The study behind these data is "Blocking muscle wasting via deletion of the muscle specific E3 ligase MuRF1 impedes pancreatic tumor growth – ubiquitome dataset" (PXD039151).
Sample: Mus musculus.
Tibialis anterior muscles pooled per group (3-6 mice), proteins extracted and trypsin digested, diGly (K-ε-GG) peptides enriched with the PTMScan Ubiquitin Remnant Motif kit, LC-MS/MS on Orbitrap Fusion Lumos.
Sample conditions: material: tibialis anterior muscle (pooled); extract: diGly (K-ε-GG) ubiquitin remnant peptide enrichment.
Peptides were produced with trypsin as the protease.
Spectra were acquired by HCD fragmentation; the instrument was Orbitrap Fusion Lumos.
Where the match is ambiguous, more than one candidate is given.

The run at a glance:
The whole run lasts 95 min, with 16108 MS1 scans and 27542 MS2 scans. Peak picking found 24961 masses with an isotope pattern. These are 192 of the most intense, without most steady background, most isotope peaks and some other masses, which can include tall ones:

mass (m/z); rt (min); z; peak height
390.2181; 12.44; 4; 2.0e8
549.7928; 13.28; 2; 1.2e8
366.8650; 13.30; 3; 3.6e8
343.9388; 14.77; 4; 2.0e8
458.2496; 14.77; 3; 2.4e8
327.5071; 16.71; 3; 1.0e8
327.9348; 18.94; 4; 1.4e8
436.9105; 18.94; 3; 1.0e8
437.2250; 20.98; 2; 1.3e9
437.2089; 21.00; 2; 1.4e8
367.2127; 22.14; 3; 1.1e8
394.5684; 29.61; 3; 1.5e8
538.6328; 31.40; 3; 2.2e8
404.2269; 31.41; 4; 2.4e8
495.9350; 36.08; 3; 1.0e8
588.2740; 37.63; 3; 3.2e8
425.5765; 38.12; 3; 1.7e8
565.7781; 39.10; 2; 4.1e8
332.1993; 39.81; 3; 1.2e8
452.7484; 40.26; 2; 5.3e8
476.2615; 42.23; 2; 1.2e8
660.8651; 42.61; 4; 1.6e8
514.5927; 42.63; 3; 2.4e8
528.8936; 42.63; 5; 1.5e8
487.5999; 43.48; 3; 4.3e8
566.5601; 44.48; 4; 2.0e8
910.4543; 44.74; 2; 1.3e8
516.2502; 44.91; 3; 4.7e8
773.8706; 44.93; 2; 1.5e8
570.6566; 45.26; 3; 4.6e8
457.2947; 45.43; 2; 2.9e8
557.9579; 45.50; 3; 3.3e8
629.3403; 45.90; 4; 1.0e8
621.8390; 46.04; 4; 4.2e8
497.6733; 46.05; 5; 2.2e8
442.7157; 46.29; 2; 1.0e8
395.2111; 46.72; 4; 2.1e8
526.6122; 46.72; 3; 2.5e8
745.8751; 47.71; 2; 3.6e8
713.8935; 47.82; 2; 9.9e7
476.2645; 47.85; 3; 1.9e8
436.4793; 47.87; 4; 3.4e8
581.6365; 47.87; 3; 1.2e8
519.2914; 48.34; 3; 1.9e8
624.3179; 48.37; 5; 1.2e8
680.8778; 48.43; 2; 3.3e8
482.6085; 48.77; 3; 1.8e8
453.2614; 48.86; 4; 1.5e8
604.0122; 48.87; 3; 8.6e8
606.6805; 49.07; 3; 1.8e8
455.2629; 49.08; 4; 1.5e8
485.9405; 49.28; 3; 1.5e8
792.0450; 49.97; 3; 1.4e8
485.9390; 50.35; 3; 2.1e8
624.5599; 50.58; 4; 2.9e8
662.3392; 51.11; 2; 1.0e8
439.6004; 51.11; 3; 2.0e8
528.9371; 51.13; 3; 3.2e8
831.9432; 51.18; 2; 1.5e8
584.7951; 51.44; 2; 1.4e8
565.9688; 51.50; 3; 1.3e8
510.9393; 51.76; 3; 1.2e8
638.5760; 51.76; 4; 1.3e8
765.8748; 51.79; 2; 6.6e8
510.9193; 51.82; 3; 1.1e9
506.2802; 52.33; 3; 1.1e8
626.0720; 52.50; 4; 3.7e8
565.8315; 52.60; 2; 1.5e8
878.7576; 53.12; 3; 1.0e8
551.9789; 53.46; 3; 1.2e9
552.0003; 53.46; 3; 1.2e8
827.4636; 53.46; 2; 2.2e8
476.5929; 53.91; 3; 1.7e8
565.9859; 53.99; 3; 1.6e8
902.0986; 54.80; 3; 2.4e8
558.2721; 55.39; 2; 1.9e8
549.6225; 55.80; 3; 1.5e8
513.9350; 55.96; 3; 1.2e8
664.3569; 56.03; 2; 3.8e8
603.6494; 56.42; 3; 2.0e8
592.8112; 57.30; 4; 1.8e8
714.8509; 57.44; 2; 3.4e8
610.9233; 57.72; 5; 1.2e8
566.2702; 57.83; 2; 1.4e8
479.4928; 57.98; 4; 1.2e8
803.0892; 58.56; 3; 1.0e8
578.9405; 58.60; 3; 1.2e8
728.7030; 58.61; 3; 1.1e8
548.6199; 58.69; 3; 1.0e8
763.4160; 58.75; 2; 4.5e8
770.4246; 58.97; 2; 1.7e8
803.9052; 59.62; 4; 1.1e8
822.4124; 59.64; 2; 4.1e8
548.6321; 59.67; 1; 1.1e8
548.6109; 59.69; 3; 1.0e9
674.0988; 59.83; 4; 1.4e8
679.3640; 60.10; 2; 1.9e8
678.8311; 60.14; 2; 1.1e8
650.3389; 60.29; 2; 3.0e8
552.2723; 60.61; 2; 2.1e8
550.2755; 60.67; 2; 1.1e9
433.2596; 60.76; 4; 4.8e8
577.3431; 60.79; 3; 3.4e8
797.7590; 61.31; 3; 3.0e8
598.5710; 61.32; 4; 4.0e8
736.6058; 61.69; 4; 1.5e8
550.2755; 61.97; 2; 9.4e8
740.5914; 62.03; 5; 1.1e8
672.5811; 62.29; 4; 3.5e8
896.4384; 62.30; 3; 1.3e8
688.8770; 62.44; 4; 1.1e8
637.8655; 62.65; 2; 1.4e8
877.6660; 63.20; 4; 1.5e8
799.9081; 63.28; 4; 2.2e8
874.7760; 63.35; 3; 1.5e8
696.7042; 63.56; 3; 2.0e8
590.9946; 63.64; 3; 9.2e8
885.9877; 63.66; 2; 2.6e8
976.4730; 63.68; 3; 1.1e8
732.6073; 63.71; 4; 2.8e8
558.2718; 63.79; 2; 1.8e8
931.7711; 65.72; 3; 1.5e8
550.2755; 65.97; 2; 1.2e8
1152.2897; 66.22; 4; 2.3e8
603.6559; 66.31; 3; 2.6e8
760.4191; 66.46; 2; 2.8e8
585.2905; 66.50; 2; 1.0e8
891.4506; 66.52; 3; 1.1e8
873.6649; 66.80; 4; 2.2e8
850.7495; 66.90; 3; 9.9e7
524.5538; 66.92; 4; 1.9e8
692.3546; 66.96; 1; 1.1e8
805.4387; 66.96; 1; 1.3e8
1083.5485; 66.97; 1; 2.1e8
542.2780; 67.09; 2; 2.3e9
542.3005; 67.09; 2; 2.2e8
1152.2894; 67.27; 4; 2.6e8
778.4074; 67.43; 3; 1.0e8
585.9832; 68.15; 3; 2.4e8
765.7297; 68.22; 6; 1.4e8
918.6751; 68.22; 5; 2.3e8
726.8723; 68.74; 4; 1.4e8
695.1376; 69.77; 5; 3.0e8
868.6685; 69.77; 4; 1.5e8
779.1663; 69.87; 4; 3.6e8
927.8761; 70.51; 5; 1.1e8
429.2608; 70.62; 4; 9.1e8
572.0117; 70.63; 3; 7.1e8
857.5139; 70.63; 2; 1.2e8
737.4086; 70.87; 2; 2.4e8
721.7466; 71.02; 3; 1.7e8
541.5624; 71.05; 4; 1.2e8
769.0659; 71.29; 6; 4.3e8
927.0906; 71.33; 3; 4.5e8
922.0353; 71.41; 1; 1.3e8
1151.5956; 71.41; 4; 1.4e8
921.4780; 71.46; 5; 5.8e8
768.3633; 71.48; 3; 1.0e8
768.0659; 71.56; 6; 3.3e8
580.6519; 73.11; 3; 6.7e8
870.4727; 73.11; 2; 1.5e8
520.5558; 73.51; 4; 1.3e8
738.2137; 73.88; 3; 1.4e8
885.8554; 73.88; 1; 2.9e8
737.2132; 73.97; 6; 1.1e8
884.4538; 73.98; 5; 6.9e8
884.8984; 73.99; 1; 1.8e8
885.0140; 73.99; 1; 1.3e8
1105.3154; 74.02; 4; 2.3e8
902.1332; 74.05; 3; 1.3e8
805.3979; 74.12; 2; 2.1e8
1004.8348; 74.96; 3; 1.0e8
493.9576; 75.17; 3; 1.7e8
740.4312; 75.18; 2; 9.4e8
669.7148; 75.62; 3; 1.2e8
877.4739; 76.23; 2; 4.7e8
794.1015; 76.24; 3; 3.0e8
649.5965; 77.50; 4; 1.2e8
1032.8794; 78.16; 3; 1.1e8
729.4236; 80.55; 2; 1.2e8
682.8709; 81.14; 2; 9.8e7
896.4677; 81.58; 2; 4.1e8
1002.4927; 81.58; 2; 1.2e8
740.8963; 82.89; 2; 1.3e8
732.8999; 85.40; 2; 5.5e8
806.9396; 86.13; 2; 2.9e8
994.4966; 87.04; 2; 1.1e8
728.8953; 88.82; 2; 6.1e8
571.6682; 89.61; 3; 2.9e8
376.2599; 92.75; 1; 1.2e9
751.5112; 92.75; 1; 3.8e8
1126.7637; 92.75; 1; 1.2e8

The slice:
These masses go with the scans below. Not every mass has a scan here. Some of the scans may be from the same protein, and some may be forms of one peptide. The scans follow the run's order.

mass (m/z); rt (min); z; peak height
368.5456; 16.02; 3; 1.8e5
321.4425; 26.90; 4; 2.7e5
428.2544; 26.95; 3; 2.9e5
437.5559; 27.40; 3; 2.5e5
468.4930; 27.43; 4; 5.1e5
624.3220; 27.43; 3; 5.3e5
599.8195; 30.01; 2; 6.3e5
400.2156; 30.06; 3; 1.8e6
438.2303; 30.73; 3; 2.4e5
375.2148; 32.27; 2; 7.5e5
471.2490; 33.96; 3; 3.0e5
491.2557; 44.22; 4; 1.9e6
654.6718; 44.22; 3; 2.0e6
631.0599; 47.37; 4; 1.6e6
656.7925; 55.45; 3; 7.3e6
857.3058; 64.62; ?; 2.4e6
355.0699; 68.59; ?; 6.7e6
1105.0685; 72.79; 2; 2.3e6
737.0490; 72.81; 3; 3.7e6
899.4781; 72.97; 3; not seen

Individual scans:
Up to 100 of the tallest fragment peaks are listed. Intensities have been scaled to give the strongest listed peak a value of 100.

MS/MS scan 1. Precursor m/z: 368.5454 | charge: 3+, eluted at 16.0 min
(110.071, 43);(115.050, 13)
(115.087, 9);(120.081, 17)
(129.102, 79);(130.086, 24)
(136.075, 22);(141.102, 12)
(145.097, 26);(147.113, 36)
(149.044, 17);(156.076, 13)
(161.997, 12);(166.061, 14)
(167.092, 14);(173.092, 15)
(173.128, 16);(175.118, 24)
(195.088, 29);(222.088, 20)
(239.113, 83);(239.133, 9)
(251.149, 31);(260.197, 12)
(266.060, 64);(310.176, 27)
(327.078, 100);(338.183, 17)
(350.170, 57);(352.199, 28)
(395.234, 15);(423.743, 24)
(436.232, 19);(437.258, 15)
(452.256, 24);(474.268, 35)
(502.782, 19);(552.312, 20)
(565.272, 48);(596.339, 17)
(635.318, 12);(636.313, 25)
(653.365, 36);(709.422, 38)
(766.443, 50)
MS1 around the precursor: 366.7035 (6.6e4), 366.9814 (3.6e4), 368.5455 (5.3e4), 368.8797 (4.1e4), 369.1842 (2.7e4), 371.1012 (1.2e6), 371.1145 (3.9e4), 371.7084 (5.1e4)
Interpreted peaks:
110.07 → Imm-H
129.10 → y1-H2O
130.09 → y1-NH3
136.08 → Imm-Y
147.11 → y1
173.13 → a2
310.18 → y2
338.18 → b3
352.20 → THL internal
452.26 → y6++
502.78 → y7++
552.31 → b5
653.37 → y4
766.44 → y5
Ranking:
- VTHLTK(+114.04)YK (confidence 99%)
Source protein: Titin (Ttn, A2ASS6)

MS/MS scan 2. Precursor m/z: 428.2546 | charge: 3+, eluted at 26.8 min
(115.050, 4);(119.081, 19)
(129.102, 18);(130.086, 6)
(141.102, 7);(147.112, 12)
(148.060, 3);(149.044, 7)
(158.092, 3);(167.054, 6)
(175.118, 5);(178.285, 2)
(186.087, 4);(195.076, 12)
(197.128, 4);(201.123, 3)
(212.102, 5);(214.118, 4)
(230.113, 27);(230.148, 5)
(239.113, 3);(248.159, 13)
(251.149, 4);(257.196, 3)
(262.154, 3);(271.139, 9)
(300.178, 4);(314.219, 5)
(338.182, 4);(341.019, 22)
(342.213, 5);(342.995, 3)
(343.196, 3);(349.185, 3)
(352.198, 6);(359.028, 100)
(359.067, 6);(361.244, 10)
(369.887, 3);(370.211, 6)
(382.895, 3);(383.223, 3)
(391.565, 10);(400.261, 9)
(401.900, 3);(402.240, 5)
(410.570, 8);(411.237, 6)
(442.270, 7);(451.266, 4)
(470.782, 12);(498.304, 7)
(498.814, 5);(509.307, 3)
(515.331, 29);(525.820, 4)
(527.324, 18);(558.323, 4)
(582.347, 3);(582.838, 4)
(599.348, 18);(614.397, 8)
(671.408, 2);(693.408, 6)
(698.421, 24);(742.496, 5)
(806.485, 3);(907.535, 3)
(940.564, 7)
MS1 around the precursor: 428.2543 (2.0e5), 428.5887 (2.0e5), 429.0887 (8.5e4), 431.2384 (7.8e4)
Interpreted peaks:
129.10 → y1-H2O
130.09 → y1-NH3
147.11 → y1
212.10 → b2-H2O
230.11 → b2
230.15 → y2-H2O
248.16 → y2
300.18 → y5++
338.18 → VTH internal
343.20 → b3
352.20 → THL internal
361.24 → y3
451.27 → VTHL internal
470.78 → y7++
498.30 → y4
527.32 → y8++
582.35 → y9-H2O++
582.84 → y9-NH3++
599.35 → y5
698.42 → y6
940.56 → y7
Ranking:
- TQIK(+114.04)VTHLTK (confidence 99%)
Source protein: Titin (Ttn, A2ASS6)

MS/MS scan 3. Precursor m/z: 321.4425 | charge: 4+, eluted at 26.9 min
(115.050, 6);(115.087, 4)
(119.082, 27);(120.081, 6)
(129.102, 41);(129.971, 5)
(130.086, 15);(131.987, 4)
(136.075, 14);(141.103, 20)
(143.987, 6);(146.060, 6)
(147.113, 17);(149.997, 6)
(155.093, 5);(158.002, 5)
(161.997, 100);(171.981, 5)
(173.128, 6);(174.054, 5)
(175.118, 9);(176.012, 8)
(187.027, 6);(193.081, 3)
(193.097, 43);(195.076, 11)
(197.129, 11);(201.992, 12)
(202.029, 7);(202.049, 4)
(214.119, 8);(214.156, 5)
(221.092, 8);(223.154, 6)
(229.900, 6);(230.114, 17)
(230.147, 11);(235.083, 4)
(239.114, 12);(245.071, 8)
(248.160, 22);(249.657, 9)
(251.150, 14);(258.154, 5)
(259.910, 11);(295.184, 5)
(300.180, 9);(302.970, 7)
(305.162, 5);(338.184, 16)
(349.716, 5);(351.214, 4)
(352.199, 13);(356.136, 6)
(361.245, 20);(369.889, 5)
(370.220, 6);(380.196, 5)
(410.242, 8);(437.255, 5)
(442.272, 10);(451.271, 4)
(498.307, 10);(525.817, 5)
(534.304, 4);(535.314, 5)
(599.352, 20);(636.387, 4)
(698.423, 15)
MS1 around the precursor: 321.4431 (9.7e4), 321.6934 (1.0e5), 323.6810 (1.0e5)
The same neutral mass as scan 2, in a different charge state and at about the same time. Shared peaks include scan 2's b2, y1, y2, y3, y4, y5, y5++ and y6.
Interpreted peaks:
129.10 → y1-H2O
130.09 → y1-NH3
147.11 → y1
230.11 → b2
230.15 → y2-H2O
248.16 → y2
249.66 → y4++
300.18 → y5++
338.18 → VTH internal
349.72 → y6++
352.20 → THL internal
361.25 → y3
451.27 → VTHL internal
498.31 → y4
599.35 → y5
698.42 → y6
Ranking:
- TQIK(+114.04)VTHLTK (confidence 99%)
Source protein: Titin (Ttn, A2ASS6)

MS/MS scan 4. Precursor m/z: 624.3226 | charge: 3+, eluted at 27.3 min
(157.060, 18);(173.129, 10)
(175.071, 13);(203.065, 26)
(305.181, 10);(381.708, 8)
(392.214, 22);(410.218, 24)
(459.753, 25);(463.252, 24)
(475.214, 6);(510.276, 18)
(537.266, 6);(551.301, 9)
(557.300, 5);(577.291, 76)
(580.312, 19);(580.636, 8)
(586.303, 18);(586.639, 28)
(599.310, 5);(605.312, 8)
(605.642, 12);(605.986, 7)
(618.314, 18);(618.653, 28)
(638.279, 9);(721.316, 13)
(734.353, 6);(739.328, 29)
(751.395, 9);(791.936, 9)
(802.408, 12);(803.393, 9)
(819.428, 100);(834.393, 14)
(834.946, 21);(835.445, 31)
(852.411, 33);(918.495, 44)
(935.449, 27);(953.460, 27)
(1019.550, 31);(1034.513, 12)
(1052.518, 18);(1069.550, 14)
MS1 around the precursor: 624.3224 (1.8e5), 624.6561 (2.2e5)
Interpreted peaks:
175.07 → a2
203.07 → b2
305.18 → y3
392.21 → y4
410.22 → y7++
459.75 → y8++
463.25 → y5
475.21 → b5
510.28 → y9++
557.30 → TVK(+114.04)N internal
577.29 → y6
618.31 → p-H2O+++
618.65 → p-NH3+++
638.28 → b6
721.32 → b7-H2O
739.33 → b7
802.41 → y7-NH3
803.39 → b15-H2O++
819.43 → y7
834.39 → b8-H2O
834.95 → y15++
835.45 → y15++ 13C
852.41 → b8
918.50 → y8
935.45 → b9-H2O
953.46 → b9
1019.55 → y9
1034.51 → b10-H2O
1052.52 → b10
Ranking:
- SDSGKYTLTVK(+114.04)NASGTK (confidence 99%)
Source protein: Titin (Ttn, A2ASS6)

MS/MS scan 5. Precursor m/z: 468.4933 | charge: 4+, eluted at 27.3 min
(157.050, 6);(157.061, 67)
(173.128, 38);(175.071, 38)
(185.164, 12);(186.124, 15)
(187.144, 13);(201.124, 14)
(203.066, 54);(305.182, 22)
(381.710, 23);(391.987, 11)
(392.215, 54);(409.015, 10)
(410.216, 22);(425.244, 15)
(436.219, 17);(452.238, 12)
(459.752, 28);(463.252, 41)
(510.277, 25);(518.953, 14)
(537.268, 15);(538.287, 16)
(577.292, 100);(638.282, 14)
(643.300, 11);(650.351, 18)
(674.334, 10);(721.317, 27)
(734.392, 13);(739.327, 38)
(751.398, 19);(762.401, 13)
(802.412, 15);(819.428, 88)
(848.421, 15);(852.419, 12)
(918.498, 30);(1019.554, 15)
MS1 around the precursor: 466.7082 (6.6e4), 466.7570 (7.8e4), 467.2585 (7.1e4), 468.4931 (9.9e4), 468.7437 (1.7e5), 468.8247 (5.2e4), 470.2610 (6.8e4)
Same neutral mass as scan 4, at another charge and at about the same time. Shared peaks include scan 4's y5, y6, y7, y7++, y8, y8++, y9 and y9++.
Interpreted peaks:
173.13 → TV-CO internal
175.07 → a2
186.12 → GK internal
201.12 → TV internal
203.07 → b2
305.18 → y3
392.22 → y4
410.22 → y7++
436.22 → SGKY internal
459.75 → y8++
463.25 → y5
510.28 → y9++
577.29 → y6
638.28 → b6
721.32 → b7-H2O
739.33 → b7
802.41 → y7-NH3
819.43 → y7
852.42 → b8
918.50 → y8
1019.55 → y9
Ranking:
- SDSGKYTLTVK(+114.04)NASGTK (confidence 99%)
Source protein: Titin (Ttn, A2ASS6)

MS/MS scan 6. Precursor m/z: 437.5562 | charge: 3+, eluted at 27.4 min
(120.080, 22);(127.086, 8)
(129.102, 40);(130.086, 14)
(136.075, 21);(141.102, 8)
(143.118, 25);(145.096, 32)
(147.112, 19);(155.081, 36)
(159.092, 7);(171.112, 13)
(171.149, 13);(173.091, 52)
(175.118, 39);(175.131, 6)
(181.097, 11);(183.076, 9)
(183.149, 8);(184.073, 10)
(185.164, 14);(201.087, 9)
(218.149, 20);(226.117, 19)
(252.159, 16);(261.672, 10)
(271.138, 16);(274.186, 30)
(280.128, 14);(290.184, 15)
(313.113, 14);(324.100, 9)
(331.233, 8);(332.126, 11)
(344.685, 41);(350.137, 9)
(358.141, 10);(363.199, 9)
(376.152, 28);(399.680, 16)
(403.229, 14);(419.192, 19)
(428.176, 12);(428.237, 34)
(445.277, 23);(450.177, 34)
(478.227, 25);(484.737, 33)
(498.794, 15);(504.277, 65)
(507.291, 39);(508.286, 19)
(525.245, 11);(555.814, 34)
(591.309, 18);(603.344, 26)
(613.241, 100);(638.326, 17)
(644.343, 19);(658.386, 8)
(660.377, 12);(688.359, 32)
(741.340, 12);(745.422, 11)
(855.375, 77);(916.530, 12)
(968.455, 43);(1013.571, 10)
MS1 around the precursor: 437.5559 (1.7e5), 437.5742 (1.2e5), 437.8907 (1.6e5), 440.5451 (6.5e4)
Interpreted peaks:
136.08 → Imm-Y
145.10 → a2
155.08 → b2-H2O
173.09 → b2
175.12 → y1
226.12 → b3-H2O
419.19 → y5-H2O++
450.18 → y3
484.74 → y6++
613.24 → y4
855.38 → y5
968.46 → y6
Ranking:
- ATAVIK(+114.04)YC(+57.02)DR (confidence 99%)
Source protein: Titin (Ttn, A2ASS6)

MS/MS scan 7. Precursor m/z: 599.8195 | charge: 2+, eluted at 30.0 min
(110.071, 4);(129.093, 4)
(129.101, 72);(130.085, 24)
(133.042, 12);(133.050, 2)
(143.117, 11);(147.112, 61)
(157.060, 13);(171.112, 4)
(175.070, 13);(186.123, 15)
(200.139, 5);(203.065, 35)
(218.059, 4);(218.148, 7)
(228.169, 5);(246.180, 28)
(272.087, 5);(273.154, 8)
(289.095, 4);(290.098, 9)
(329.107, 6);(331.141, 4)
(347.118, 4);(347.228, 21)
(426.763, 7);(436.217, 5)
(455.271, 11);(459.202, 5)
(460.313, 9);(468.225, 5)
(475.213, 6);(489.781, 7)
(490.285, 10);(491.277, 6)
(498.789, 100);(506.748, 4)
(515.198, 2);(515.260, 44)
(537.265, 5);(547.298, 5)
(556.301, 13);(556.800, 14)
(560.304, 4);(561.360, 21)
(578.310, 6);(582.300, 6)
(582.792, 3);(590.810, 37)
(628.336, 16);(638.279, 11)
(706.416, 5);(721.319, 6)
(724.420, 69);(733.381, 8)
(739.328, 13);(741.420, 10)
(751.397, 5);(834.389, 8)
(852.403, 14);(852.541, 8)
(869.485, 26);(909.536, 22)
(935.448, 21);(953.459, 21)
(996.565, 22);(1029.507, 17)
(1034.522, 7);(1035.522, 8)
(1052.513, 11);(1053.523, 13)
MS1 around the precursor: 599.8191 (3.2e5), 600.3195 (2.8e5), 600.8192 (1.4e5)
Relative to scan 5, the neutral mass is about 672.32 Da lighter. Recurring here: that scan's b2, b6, b7 and b8. Moved by the same mass: scan 5's y7 to 147.11 (y1 here), y8 to 246.18 (y2 here), y9 to 347.23 (y3 here).
Interpreted peaks:
129.10 → y1-H2O
130.09 → y1-NH3
147.11 → y1
175.07 → a2
186.12 → GK internal
203.07 → b2
228.17 → y2-H2O
246.18 → y2
272.09 → b3-H2O
273.15 → SGK internal
290.10 → b3
329.11 → b4-H2O
347.12 → b4
347.23 → y3
426.76 → y7++
436.22 → SGKY internal
455.27 → y8++
460.31 → y4
468.23 → b9-H2O++
475.21 → b5
489.78 → y9-H2O++
498.79 → y9++
547.30 → y10-H2O++
556.30 → y10++
556.80 → y10++ 13C
561.36 → y5
590.81 → p-H2O++
638.28 → b6
706.42 → y6-H2O
721.32 → b7-H2O
724.42 → y6
739.33 → b7
834.39 → b8-H2O
852.40 → b8
909.54 → y8
935.45 → b9-H2O
953.46 → b9
996.57 → y9
1034.52 → b10-H2O
1035.52 → b10-H2O 13C
1052.51 → b10
1053.52 → b10 13C
Ranking:
- SDSGKYTLTVK (confidence 99%)
Source protein: Titin (Ttn, A2ASS6)
Probable co-eluting peptide: GLC(+57.02)GAIHSSVAK/2 at m/z 600.31, with b2 171.11, y2 218.15, b3 331.14, b5 459.20, y5 491.28, y6 628.34, y7 741.42, y9 869.49, y10 1029.51

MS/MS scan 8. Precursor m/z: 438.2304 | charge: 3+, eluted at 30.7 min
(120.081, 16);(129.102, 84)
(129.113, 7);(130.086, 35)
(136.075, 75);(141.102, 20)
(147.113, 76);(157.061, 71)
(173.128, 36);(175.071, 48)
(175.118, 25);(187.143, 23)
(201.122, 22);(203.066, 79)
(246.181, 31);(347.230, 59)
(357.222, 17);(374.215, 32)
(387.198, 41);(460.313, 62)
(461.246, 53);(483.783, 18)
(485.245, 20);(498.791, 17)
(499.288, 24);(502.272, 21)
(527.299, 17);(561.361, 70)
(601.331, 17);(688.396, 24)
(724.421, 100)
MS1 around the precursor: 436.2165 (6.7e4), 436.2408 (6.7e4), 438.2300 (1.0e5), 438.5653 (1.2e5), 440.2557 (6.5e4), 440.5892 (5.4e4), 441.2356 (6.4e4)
Against scan 7, this peptide measures about 114.04 Da heavier. Shared peaks include scan 7's b2, y1, y2, y3, y4, y5 and y6. Shifted by that mass, divided by the ion's charge: scan 7's y7++ to 483.78.
Interpreted peaks:
129.10 → y1-H2O
130.09 → y1-NH3
136.08 → Imm-Y
147.11 → y1
173.13 → TV-CO internal
175.07 → a2
201.12 → TV internal
203.07 → b2
246.18 → y2
347.23 → y3
387.20 → SGK(+114.04) internal
460.31 → y4
483.78 → y7++
561.36 → y5
724.42 → y6
Ranking:
- SDSGK(+114.04)YTLTVK (confidence 99%)
Source protein: Titin (Ttn, A2ASS6)

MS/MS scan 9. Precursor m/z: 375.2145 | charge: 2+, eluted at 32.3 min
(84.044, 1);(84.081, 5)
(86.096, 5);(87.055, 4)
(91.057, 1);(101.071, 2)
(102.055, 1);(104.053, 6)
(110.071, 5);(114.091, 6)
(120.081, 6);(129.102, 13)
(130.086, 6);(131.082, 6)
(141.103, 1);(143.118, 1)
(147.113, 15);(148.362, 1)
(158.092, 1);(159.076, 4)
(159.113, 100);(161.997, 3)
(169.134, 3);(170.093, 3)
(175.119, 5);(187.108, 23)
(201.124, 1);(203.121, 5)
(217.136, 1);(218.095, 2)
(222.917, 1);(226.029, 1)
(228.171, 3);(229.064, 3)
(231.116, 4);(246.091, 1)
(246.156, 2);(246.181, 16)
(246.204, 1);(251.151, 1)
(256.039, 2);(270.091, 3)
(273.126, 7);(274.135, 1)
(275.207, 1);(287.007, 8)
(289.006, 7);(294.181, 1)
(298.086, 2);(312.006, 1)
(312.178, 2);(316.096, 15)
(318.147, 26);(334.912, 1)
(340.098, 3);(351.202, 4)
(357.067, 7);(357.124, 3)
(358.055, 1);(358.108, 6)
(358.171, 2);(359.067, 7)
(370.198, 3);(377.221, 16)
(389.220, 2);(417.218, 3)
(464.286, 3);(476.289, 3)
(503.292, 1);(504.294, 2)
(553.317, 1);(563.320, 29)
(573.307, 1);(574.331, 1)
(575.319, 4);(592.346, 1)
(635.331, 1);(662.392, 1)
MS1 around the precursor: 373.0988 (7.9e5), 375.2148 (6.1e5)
Interpreted peaks:
84.08 → Imm-K-NH3
104.05 → Imm-M
129.10 → y1-H2O
130.09 → y1-NH3
147.11 → y1
159.11 → a2
187.11 → b2
203.12 → VM-CO internal
228.17 → y2-H2O
231.12 → VM internal
246.18 → y2
274.14 → b3
318.15 → SVM internal
377.22 → y3
417.22 → VSVM internal
476.29 → y4
563.32 → y5
662.39 → y6
Ranking:
- SVSVMVK (confidence 99%)
Source protein: Titin (Ttn, A2ASS6)

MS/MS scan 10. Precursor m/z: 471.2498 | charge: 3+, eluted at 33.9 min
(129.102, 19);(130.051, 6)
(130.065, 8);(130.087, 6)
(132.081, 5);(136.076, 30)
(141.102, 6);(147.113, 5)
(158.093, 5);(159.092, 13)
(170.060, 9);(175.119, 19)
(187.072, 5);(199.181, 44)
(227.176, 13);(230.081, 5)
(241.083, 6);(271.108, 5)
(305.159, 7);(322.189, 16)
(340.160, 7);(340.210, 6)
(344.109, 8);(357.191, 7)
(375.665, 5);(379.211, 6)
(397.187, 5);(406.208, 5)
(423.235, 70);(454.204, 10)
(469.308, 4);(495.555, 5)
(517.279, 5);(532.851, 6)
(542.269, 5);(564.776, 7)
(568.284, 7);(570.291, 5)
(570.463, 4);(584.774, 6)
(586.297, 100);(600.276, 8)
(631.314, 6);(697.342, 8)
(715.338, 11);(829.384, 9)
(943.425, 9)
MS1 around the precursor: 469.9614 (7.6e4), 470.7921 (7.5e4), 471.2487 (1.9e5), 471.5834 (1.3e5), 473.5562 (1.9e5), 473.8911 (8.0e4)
Interpreted peaks:
136.08 → Imm-Y
158.09 → y1-NH3
175.12 → y1
199.18 → a2
227.18 → b2
305.16 → y2-NH3
322.19 → y2
357.19 → K(+114.04)N internal
406.21 → y3-NH3
423.24 → y3
469.31 → b3
568.28 → y4-H2O
584.77 → y8-NH3++
586.30 → y4
600.28 → K(+114.04)NNE internal
715.34 → y5
829.38 → y6
943.43 → y7
Ranking:
- LIK(+114.04)NNEYTFR (confidence 99%)
Source protein: Titin (Ttn, A2ASS6)

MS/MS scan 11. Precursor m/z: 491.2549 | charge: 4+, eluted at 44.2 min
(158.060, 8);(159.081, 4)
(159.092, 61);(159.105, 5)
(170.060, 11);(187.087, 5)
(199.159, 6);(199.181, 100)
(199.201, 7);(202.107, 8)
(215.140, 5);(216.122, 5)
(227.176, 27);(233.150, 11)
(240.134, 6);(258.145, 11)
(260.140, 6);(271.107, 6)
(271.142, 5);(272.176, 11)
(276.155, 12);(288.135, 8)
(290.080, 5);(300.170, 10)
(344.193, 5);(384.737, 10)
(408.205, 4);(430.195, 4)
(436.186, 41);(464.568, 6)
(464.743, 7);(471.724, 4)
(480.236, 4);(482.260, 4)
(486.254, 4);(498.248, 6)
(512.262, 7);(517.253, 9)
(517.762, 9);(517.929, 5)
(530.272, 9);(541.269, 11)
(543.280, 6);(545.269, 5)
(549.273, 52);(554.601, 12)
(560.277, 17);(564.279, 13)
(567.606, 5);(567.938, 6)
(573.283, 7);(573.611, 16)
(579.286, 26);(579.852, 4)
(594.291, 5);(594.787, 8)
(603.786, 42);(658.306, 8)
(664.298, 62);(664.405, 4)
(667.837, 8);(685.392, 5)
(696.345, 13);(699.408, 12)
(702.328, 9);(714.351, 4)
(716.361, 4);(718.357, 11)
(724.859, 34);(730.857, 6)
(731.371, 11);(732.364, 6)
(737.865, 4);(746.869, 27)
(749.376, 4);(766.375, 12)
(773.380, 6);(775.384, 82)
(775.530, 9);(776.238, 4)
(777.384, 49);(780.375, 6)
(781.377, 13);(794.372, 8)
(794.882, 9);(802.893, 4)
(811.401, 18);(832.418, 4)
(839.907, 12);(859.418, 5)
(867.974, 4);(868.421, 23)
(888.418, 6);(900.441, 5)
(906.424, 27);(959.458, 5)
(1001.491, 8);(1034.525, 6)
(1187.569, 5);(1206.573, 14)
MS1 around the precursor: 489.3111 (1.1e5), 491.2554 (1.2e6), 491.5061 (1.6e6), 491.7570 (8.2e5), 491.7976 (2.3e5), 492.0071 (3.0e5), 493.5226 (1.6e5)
Interpreted peaks:
159.09 → Imm-W
199.18 → a2
227.18 → b2
258.15 → y2-H2O
260.14 → WT-CO internal
272.18 → IW-CO internal
276.16 → y2
288.14 → WT internal
290.08 → C(+57.02)E internal
300.17 → IW internal
344.19 → TK(+114.04) internal
430.20 → GDKE internal
436.19 → y3
464.74 → b7++
486.25 → DKEL internal
512.26 → WTK(+114.04)-H2O internal
517.25 → y12+++
517.76 → y8++
530.27 → WTK(+114.04) internal
549.27 → y4
579.29 → y13+++
594.79 → y10-H2O++
603.79 → y10++
664.30 → y5
724.86 → y11++
766.38 → y12-H2O++
775.38 → y12++
777.38 → y6
859.42 → y13-H2O++
868.42 → y13++
888.42 → y7-H2O
906.42 → y7
1034.53 → y8
1206.57 → y10
Ranking:
- IIWTK(+114.04)GDKELDLC(+57.02)EK (confidence 99%)
Source protein: Titin (Ttn, A2ASS6)

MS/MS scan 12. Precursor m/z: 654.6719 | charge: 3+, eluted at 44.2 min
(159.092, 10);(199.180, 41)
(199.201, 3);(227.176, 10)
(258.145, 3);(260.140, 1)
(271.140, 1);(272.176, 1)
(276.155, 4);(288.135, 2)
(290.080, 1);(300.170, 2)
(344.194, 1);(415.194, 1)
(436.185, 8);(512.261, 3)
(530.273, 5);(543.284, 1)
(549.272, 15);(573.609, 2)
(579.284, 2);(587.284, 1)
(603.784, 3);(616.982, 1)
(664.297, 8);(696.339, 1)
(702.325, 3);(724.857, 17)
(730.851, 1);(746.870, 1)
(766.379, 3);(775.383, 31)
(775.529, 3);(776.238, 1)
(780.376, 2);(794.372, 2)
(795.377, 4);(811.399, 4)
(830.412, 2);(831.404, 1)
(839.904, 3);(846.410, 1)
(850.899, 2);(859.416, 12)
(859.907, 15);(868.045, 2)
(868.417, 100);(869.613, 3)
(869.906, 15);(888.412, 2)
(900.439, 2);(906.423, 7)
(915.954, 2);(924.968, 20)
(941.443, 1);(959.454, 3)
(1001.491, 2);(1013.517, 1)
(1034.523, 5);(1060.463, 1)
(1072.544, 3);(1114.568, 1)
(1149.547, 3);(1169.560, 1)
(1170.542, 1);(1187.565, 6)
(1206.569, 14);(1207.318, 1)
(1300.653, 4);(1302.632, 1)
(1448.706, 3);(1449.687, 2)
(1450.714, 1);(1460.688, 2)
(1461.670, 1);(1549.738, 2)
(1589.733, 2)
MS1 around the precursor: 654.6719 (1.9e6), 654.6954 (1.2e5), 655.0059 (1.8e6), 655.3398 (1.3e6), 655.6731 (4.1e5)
Same neutral mass as scan 11, at another charge and at about the same time. The peaks in common include scan 11's y7, y8, y10, y10++, y11++, y12++, y13++ and y13+++.
Interpreted peaks:
159.09 → Imm-W
199.18 → a2
227.18 → b2
258.15 → y2-H2O
260.14 → WT-CO internal
272.18 → IW-CO internal
276.16 → y2
288.14 → WT internal
290.08 → C(+57.02)E internal
300.17 → IW internal
344.19 → TK(+114.04) internal
415.19 → K(+114.04)GD internal
436.19 → y3
512.26 → WTK(+114.04)-H2O internal
530.27 → WTK(+114.04) internal
549.27 → y4
579.28 → y13+++
603.78 → y10++
616.98 → y14+++
664.30 → y5
724.86 → y11++
766.38 → y12-H2O++
775.38 → y12++
859.42 → y13-H2O++
859.91 → y13-NH3++
868.42 → y13++
888.41 → y7-H2O
906.42 → y7
915.95 → y14-H2O++
924.97 → y14++
1034.52 → y8
1149.55 → y9
1206.57 → y10
1448.71 → y11
1549.74 → y12
Ranking:
- IIWTK(+114.04)GDKELDLC(+57.02)EK (confidence 99%)
Source protein: Titin (Ttn, A2ASS6)

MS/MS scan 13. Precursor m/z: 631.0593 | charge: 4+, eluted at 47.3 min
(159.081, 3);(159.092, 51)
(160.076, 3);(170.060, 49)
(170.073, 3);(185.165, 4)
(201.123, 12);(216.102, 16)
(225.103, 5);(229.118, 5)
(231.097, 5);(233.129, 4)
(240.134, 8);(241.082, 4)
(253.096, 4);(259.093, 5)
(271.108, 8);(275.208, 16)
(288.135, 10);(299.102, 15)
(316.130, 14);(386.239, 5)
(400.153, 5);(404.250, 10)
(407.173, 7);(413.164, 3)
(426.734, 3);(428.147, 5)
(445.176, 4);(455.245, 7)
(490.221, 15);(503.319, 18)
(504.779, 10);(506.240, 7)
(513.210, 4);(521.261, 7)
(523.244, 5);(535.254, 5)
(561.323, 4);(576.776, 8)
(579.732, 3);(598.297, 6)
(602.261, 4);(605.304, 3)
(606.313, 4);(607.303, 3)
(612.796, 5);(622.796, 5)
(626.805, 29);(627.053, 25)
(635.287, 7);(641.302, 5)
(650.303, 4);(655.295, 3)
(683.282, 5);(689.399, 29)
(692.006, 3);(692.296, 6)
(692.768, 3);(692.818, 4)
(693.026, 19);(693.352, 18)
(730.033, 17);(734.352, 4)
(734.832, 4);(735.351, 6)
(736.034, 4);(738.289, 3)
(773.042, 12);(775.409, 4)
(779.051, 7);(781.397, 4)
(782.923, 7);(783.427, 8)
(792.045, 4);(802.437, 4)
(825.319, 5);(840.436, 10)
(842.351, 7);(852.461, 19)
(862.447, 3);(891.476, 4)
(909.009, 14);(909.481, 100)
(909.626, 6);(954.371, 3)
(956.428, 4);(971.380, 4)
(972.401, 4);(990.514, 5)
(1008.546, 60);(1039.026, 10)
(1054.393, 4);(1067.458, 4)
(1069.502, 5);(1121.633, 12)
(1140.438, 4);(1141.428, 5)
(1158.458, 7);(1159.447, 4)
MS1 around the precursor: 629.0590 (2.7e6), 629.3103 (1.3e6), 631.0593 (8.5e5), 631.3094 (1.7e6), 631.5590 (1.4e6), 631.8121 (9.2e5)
Interpreted peaks:
159.09 → Imm-W
201.12 → VE-CO internal
229.12 → VE internal
231.10 → EE-CO internal
241.08 → EE-H2O internal
259.09 → EE internal
275.21 → y2
288.14 → a2
316.13 → b2
386.24 → y3-H2O
404.25 → y3
407.17 → GYW internal
426.73 → y6++
445.18 → b3
455.25 → y7++
503.32 → y4
504.78 → y8++
506.24 → VGYW internal
513.21 → PYHD internal
561.32 → y9++
579.73 → b10++
606.31 → y15+++
626.81 → p-NH3++++
627.05 → p-NH3++++ 13C
689.40 → y5
692.30 → b11-NH3++
693.03 → y17+++
736.03 → y18+++
779.05 → y19+++
782.92 → y13++
783.43 → y13++ 13C
840.44 → y14++
842.35 → b6
852.46 → y6
891.48 → y7-H2O
909.48 → y7
990.51 → y16++
1008.55 → y8
1039.03 → y17++
1121.63 → y9
1140.44 → b10-H2O
1158.46 → b10
Ranking:
- WEEPYHDGGSK(+114.04)IVGYWVEKK (confidence 99%)
Source protein: Titin (Ttn, A2ASS6)

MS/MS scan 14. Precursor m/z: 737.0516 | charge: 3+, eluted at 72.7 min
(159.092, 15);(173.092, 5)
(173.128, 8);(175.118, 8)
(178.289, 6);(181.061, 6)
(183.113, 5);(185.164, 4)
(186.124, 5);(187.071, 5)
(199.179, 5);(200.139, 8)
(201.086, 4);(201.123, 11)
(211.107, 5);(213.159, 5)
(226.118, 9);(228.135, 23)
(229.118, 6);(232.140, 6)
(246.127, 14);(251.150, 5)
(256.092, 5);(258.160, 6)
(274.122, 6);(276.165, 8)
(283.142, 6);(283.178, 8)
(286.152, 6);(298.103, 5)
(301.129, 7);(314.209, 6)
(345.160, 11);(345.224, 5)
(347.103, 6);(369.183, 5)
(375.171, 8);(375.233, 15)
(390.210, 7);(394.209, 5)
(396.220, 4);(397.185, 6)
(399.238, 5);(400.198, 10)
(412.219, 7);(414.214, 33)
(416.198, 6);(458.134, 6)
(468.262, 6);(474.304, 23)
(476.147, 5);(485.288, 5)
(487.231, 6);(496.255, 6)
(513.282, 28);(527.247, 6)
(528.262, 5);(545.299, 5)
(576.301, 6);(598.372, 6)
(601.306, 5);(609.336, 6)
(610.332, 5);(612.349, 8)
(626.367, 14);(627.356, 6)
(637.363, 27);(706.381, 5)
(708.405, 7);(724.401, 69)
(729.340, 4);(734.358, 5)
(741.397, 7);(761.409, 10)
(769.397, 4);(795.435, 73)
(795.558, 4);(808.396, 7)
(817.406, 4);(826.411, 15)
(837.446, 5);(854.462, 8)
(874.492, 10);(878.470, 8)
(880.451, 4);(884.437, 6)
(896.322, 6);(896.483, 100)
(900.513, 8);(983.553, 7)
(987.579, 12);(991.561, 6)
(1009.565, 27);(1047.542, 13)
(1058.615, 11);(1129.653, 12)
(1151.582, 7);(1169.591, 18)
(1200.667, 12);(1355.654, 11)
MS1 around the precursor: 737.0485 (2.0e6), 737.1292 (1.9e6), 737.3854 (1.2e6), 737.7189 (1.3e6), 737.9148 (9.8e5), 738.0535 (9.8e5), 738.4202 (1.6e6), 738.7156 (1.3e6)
Interpreted peaks:
159.09 → Imm-W
173.09 → TA internal
173.13 → VT-CO internal
175.12 → y1
183.11 → VT-H2O internal
185.16 → VI-CO internal
187.07 → EG internal
200.14 → a2
201.12 → VT internal
211.11 → b2-NH3
213.16 → VI internal
228.14 → b2
229.12 → VE internal
246.13 → C(+57.02)L-CO internal
258.16 → y2-H2O
274.12 → C(+57.02)L internal
276.17 → y2
286.15 → WV internal
301.13 → NW internal
347.10 → GEC(+57.02) internal
375.17 → C(+57.02)LT internal
375.23 → y3
397.19 → b3-NH3
399.24 → WVI internal
400.20 → NWV internal
414.21 → b3
474.30 → y4
476.15 → EGEC(+57.02) internal
485.29 → a4
496.26 → b4-NH3
513.28 → b4
576.30 → y10-H2O++
598.37 → a5
609.34 → b5-NH3
626.37 → b5
637.36 → y5
706.38 → y6-H2O
708.41 → b6-NH3
724.40 → y6
795.44 → y7
837.45 → b7-NH3
854.46 → b7
878.47 → y8-H2O
896.48 → y8
991.56 → y9-H2O
1009.57 → y9
1151.58 → y10-H2O
1169.59 → y10
1355.65 → y12
Ranking:
- LNWVIVEGEC(+57.02)LTASYVVTR (confidence 99%)
Source protein: Titin (Ttn, A2ASS6)

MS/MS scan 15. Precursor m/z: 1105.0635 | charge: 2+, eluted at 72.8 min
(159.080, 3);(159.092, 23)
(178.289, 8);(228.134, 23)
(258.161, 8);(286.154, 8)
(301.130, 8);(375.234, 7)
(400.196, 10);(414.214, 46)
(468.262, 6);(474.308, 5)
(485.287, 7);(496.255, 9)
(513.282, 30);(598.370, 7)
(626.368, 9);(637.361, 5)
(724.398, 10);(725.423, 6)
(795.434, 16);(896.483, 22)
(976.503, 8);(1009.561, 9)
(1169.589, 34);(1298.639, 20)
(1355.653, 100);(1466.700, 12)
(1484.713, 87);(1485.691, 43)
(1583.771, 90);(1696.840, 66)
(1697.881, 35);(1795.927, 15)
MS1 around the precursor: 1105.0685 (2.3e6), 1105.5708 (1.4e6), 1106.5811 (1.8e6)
Same neutral mass as scan 14, at another charge and at about the same time. The peaks in common include scan 14's y4, y5, y6, y7, y8, y9, y10 and y12.
Interpreted peaks:
159.09 → Imm-W
228.13 → b2
258.16 → y2-H2O
286.15 → WV internal
301.13 → NW internal
375.23 → y3
400.20 → NWV internal
414.21 → b3
474.31 → y4
485.29 → a4
496.26 → b4-NH3
513.28 → b4
598.37 → a5
626.37 → b5
637.36 → y5
724.40 → y6
725.42 → b6
795.43 → y7
896.48 → y8
1009.56 → y9
1169.59 → y10
1298.64 → y11
1355.65 → y12
1466.70 → y13-H2O
1484.71 → y13
1583.77 → y14
1696.84 → y15
1795.93 → y16
Ranking:
- LNWVIVEGEC(+57.02)LTASYVVTR (confidence 90%)
Source protein: Titin (Ttn, A2ASS6)

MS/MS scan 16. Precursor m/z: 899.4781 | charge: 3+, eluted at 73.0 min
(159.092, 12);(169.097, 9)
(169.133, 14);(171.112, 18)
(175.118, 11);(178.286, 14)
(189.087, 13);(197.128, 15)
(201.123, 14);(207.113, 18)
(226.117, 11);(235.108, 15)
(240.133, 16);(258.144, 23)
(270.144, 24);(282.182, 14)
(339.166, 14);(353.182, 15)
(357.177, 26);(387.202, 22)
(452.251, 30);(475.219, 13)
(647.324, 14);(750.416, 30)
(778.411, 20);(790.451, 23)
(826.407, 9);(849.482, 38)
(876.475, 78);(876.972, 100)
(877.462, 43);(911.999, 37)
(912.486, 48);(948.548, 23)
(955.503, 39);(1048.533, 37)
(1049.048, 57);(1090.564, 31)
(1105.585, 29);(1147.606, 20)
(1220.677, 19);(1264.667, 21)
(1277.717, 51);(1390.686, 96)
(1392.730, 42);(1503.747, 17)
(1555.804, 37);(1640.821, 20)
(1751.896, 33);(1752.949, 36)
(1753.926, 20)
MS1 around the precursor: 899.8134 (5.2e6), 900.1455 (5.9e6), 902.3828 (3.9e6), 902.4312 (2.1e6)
Interpreted peaks:
159.09 → Imm-W
175.12 → y1
189.09 → b2
270.14 → b3-H2O
357.18 → b4-H2O
387.20 → IWS internal
475.22 → PVYD internal
750.42 → y6
778.41 → y14++
849.48 → y7
876.48 → y16++
876.97 → y16++ 13C
912.00 → y17++
948.55 → y8
955.50 → y18++
1048.53 → y19++
1220.68 → y11
1277.72 → y12
1392.73 → y13
1555.80 → y14
Ranking:
- STVSLIWSAPVYDGGSKVVGYIIER (confidence 99%)
Source protein: Titin (Ttn, A2ASS6)

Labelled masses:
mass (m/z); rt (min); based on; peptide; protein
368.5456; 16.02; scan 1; VTHLTK(+114.04)YK; Ttn
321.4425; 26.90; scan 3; TQIK(+114.04)VTHLTK; Ttn
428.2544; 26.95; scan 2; TQIK(+114.04)VTHLTK; Ttn
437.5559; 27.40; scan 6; ATAVIK(+114.04)YC(+57.02)DR; Ttn
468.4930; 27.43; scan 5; SDSGKYTLTVK(+114.04)NASGTK; Ttn
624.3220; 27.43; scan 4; SDSGKYTLTVK(+114.04)NASGTK; Ttn
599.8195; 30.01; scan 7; SDSGKYTLTVK; Ttn
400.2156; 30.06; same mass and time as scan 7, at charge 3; SDSGKYTLTVK; Ttn
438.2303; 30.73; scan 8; SDSGK(+114.04)YTLTVK; Ttn
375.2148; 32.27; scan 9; SVSVMVK; Ttn
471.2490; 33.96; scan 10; LIK(+114.04)NNEYTFR; Ttn
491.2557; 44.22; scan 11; IIWTK(+114.04)GDKELDLC(+57.02)EK; Ttn
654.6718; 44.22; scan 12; IIWTK(+114.04)GDKELDLC(+57.02)EK; Ttn
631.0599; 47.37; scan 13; WEEPYHDGGSK(+114.04)IVGYWVEKK; Ttn
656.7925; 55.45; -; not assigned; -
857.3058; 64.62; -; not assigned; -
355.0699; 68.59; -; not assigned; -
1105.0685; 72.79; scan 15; LNWVIVEGEC(+57.02)LTASYVVTR; Ttn
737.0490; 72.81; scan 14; LNWVIVEGEC(+57.02)LTASYVVTR; Ttn
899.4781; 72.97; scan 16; STVSLIWSAPVYDGGSKVVGYIIER; Ttn

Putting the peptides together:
- Scans 1, 2, 3, 4, 5, 6, 7, 8, 9, 10, 11, 12, 13, 14, 15 and 16: 11 peptides of Titin (Ttn, A2ASS6). These scans cover residues 30587-30598, 30650-30669, 30742-30766, 30868-30882, 30892-30925 and 30974-31002 of its 35213 residues.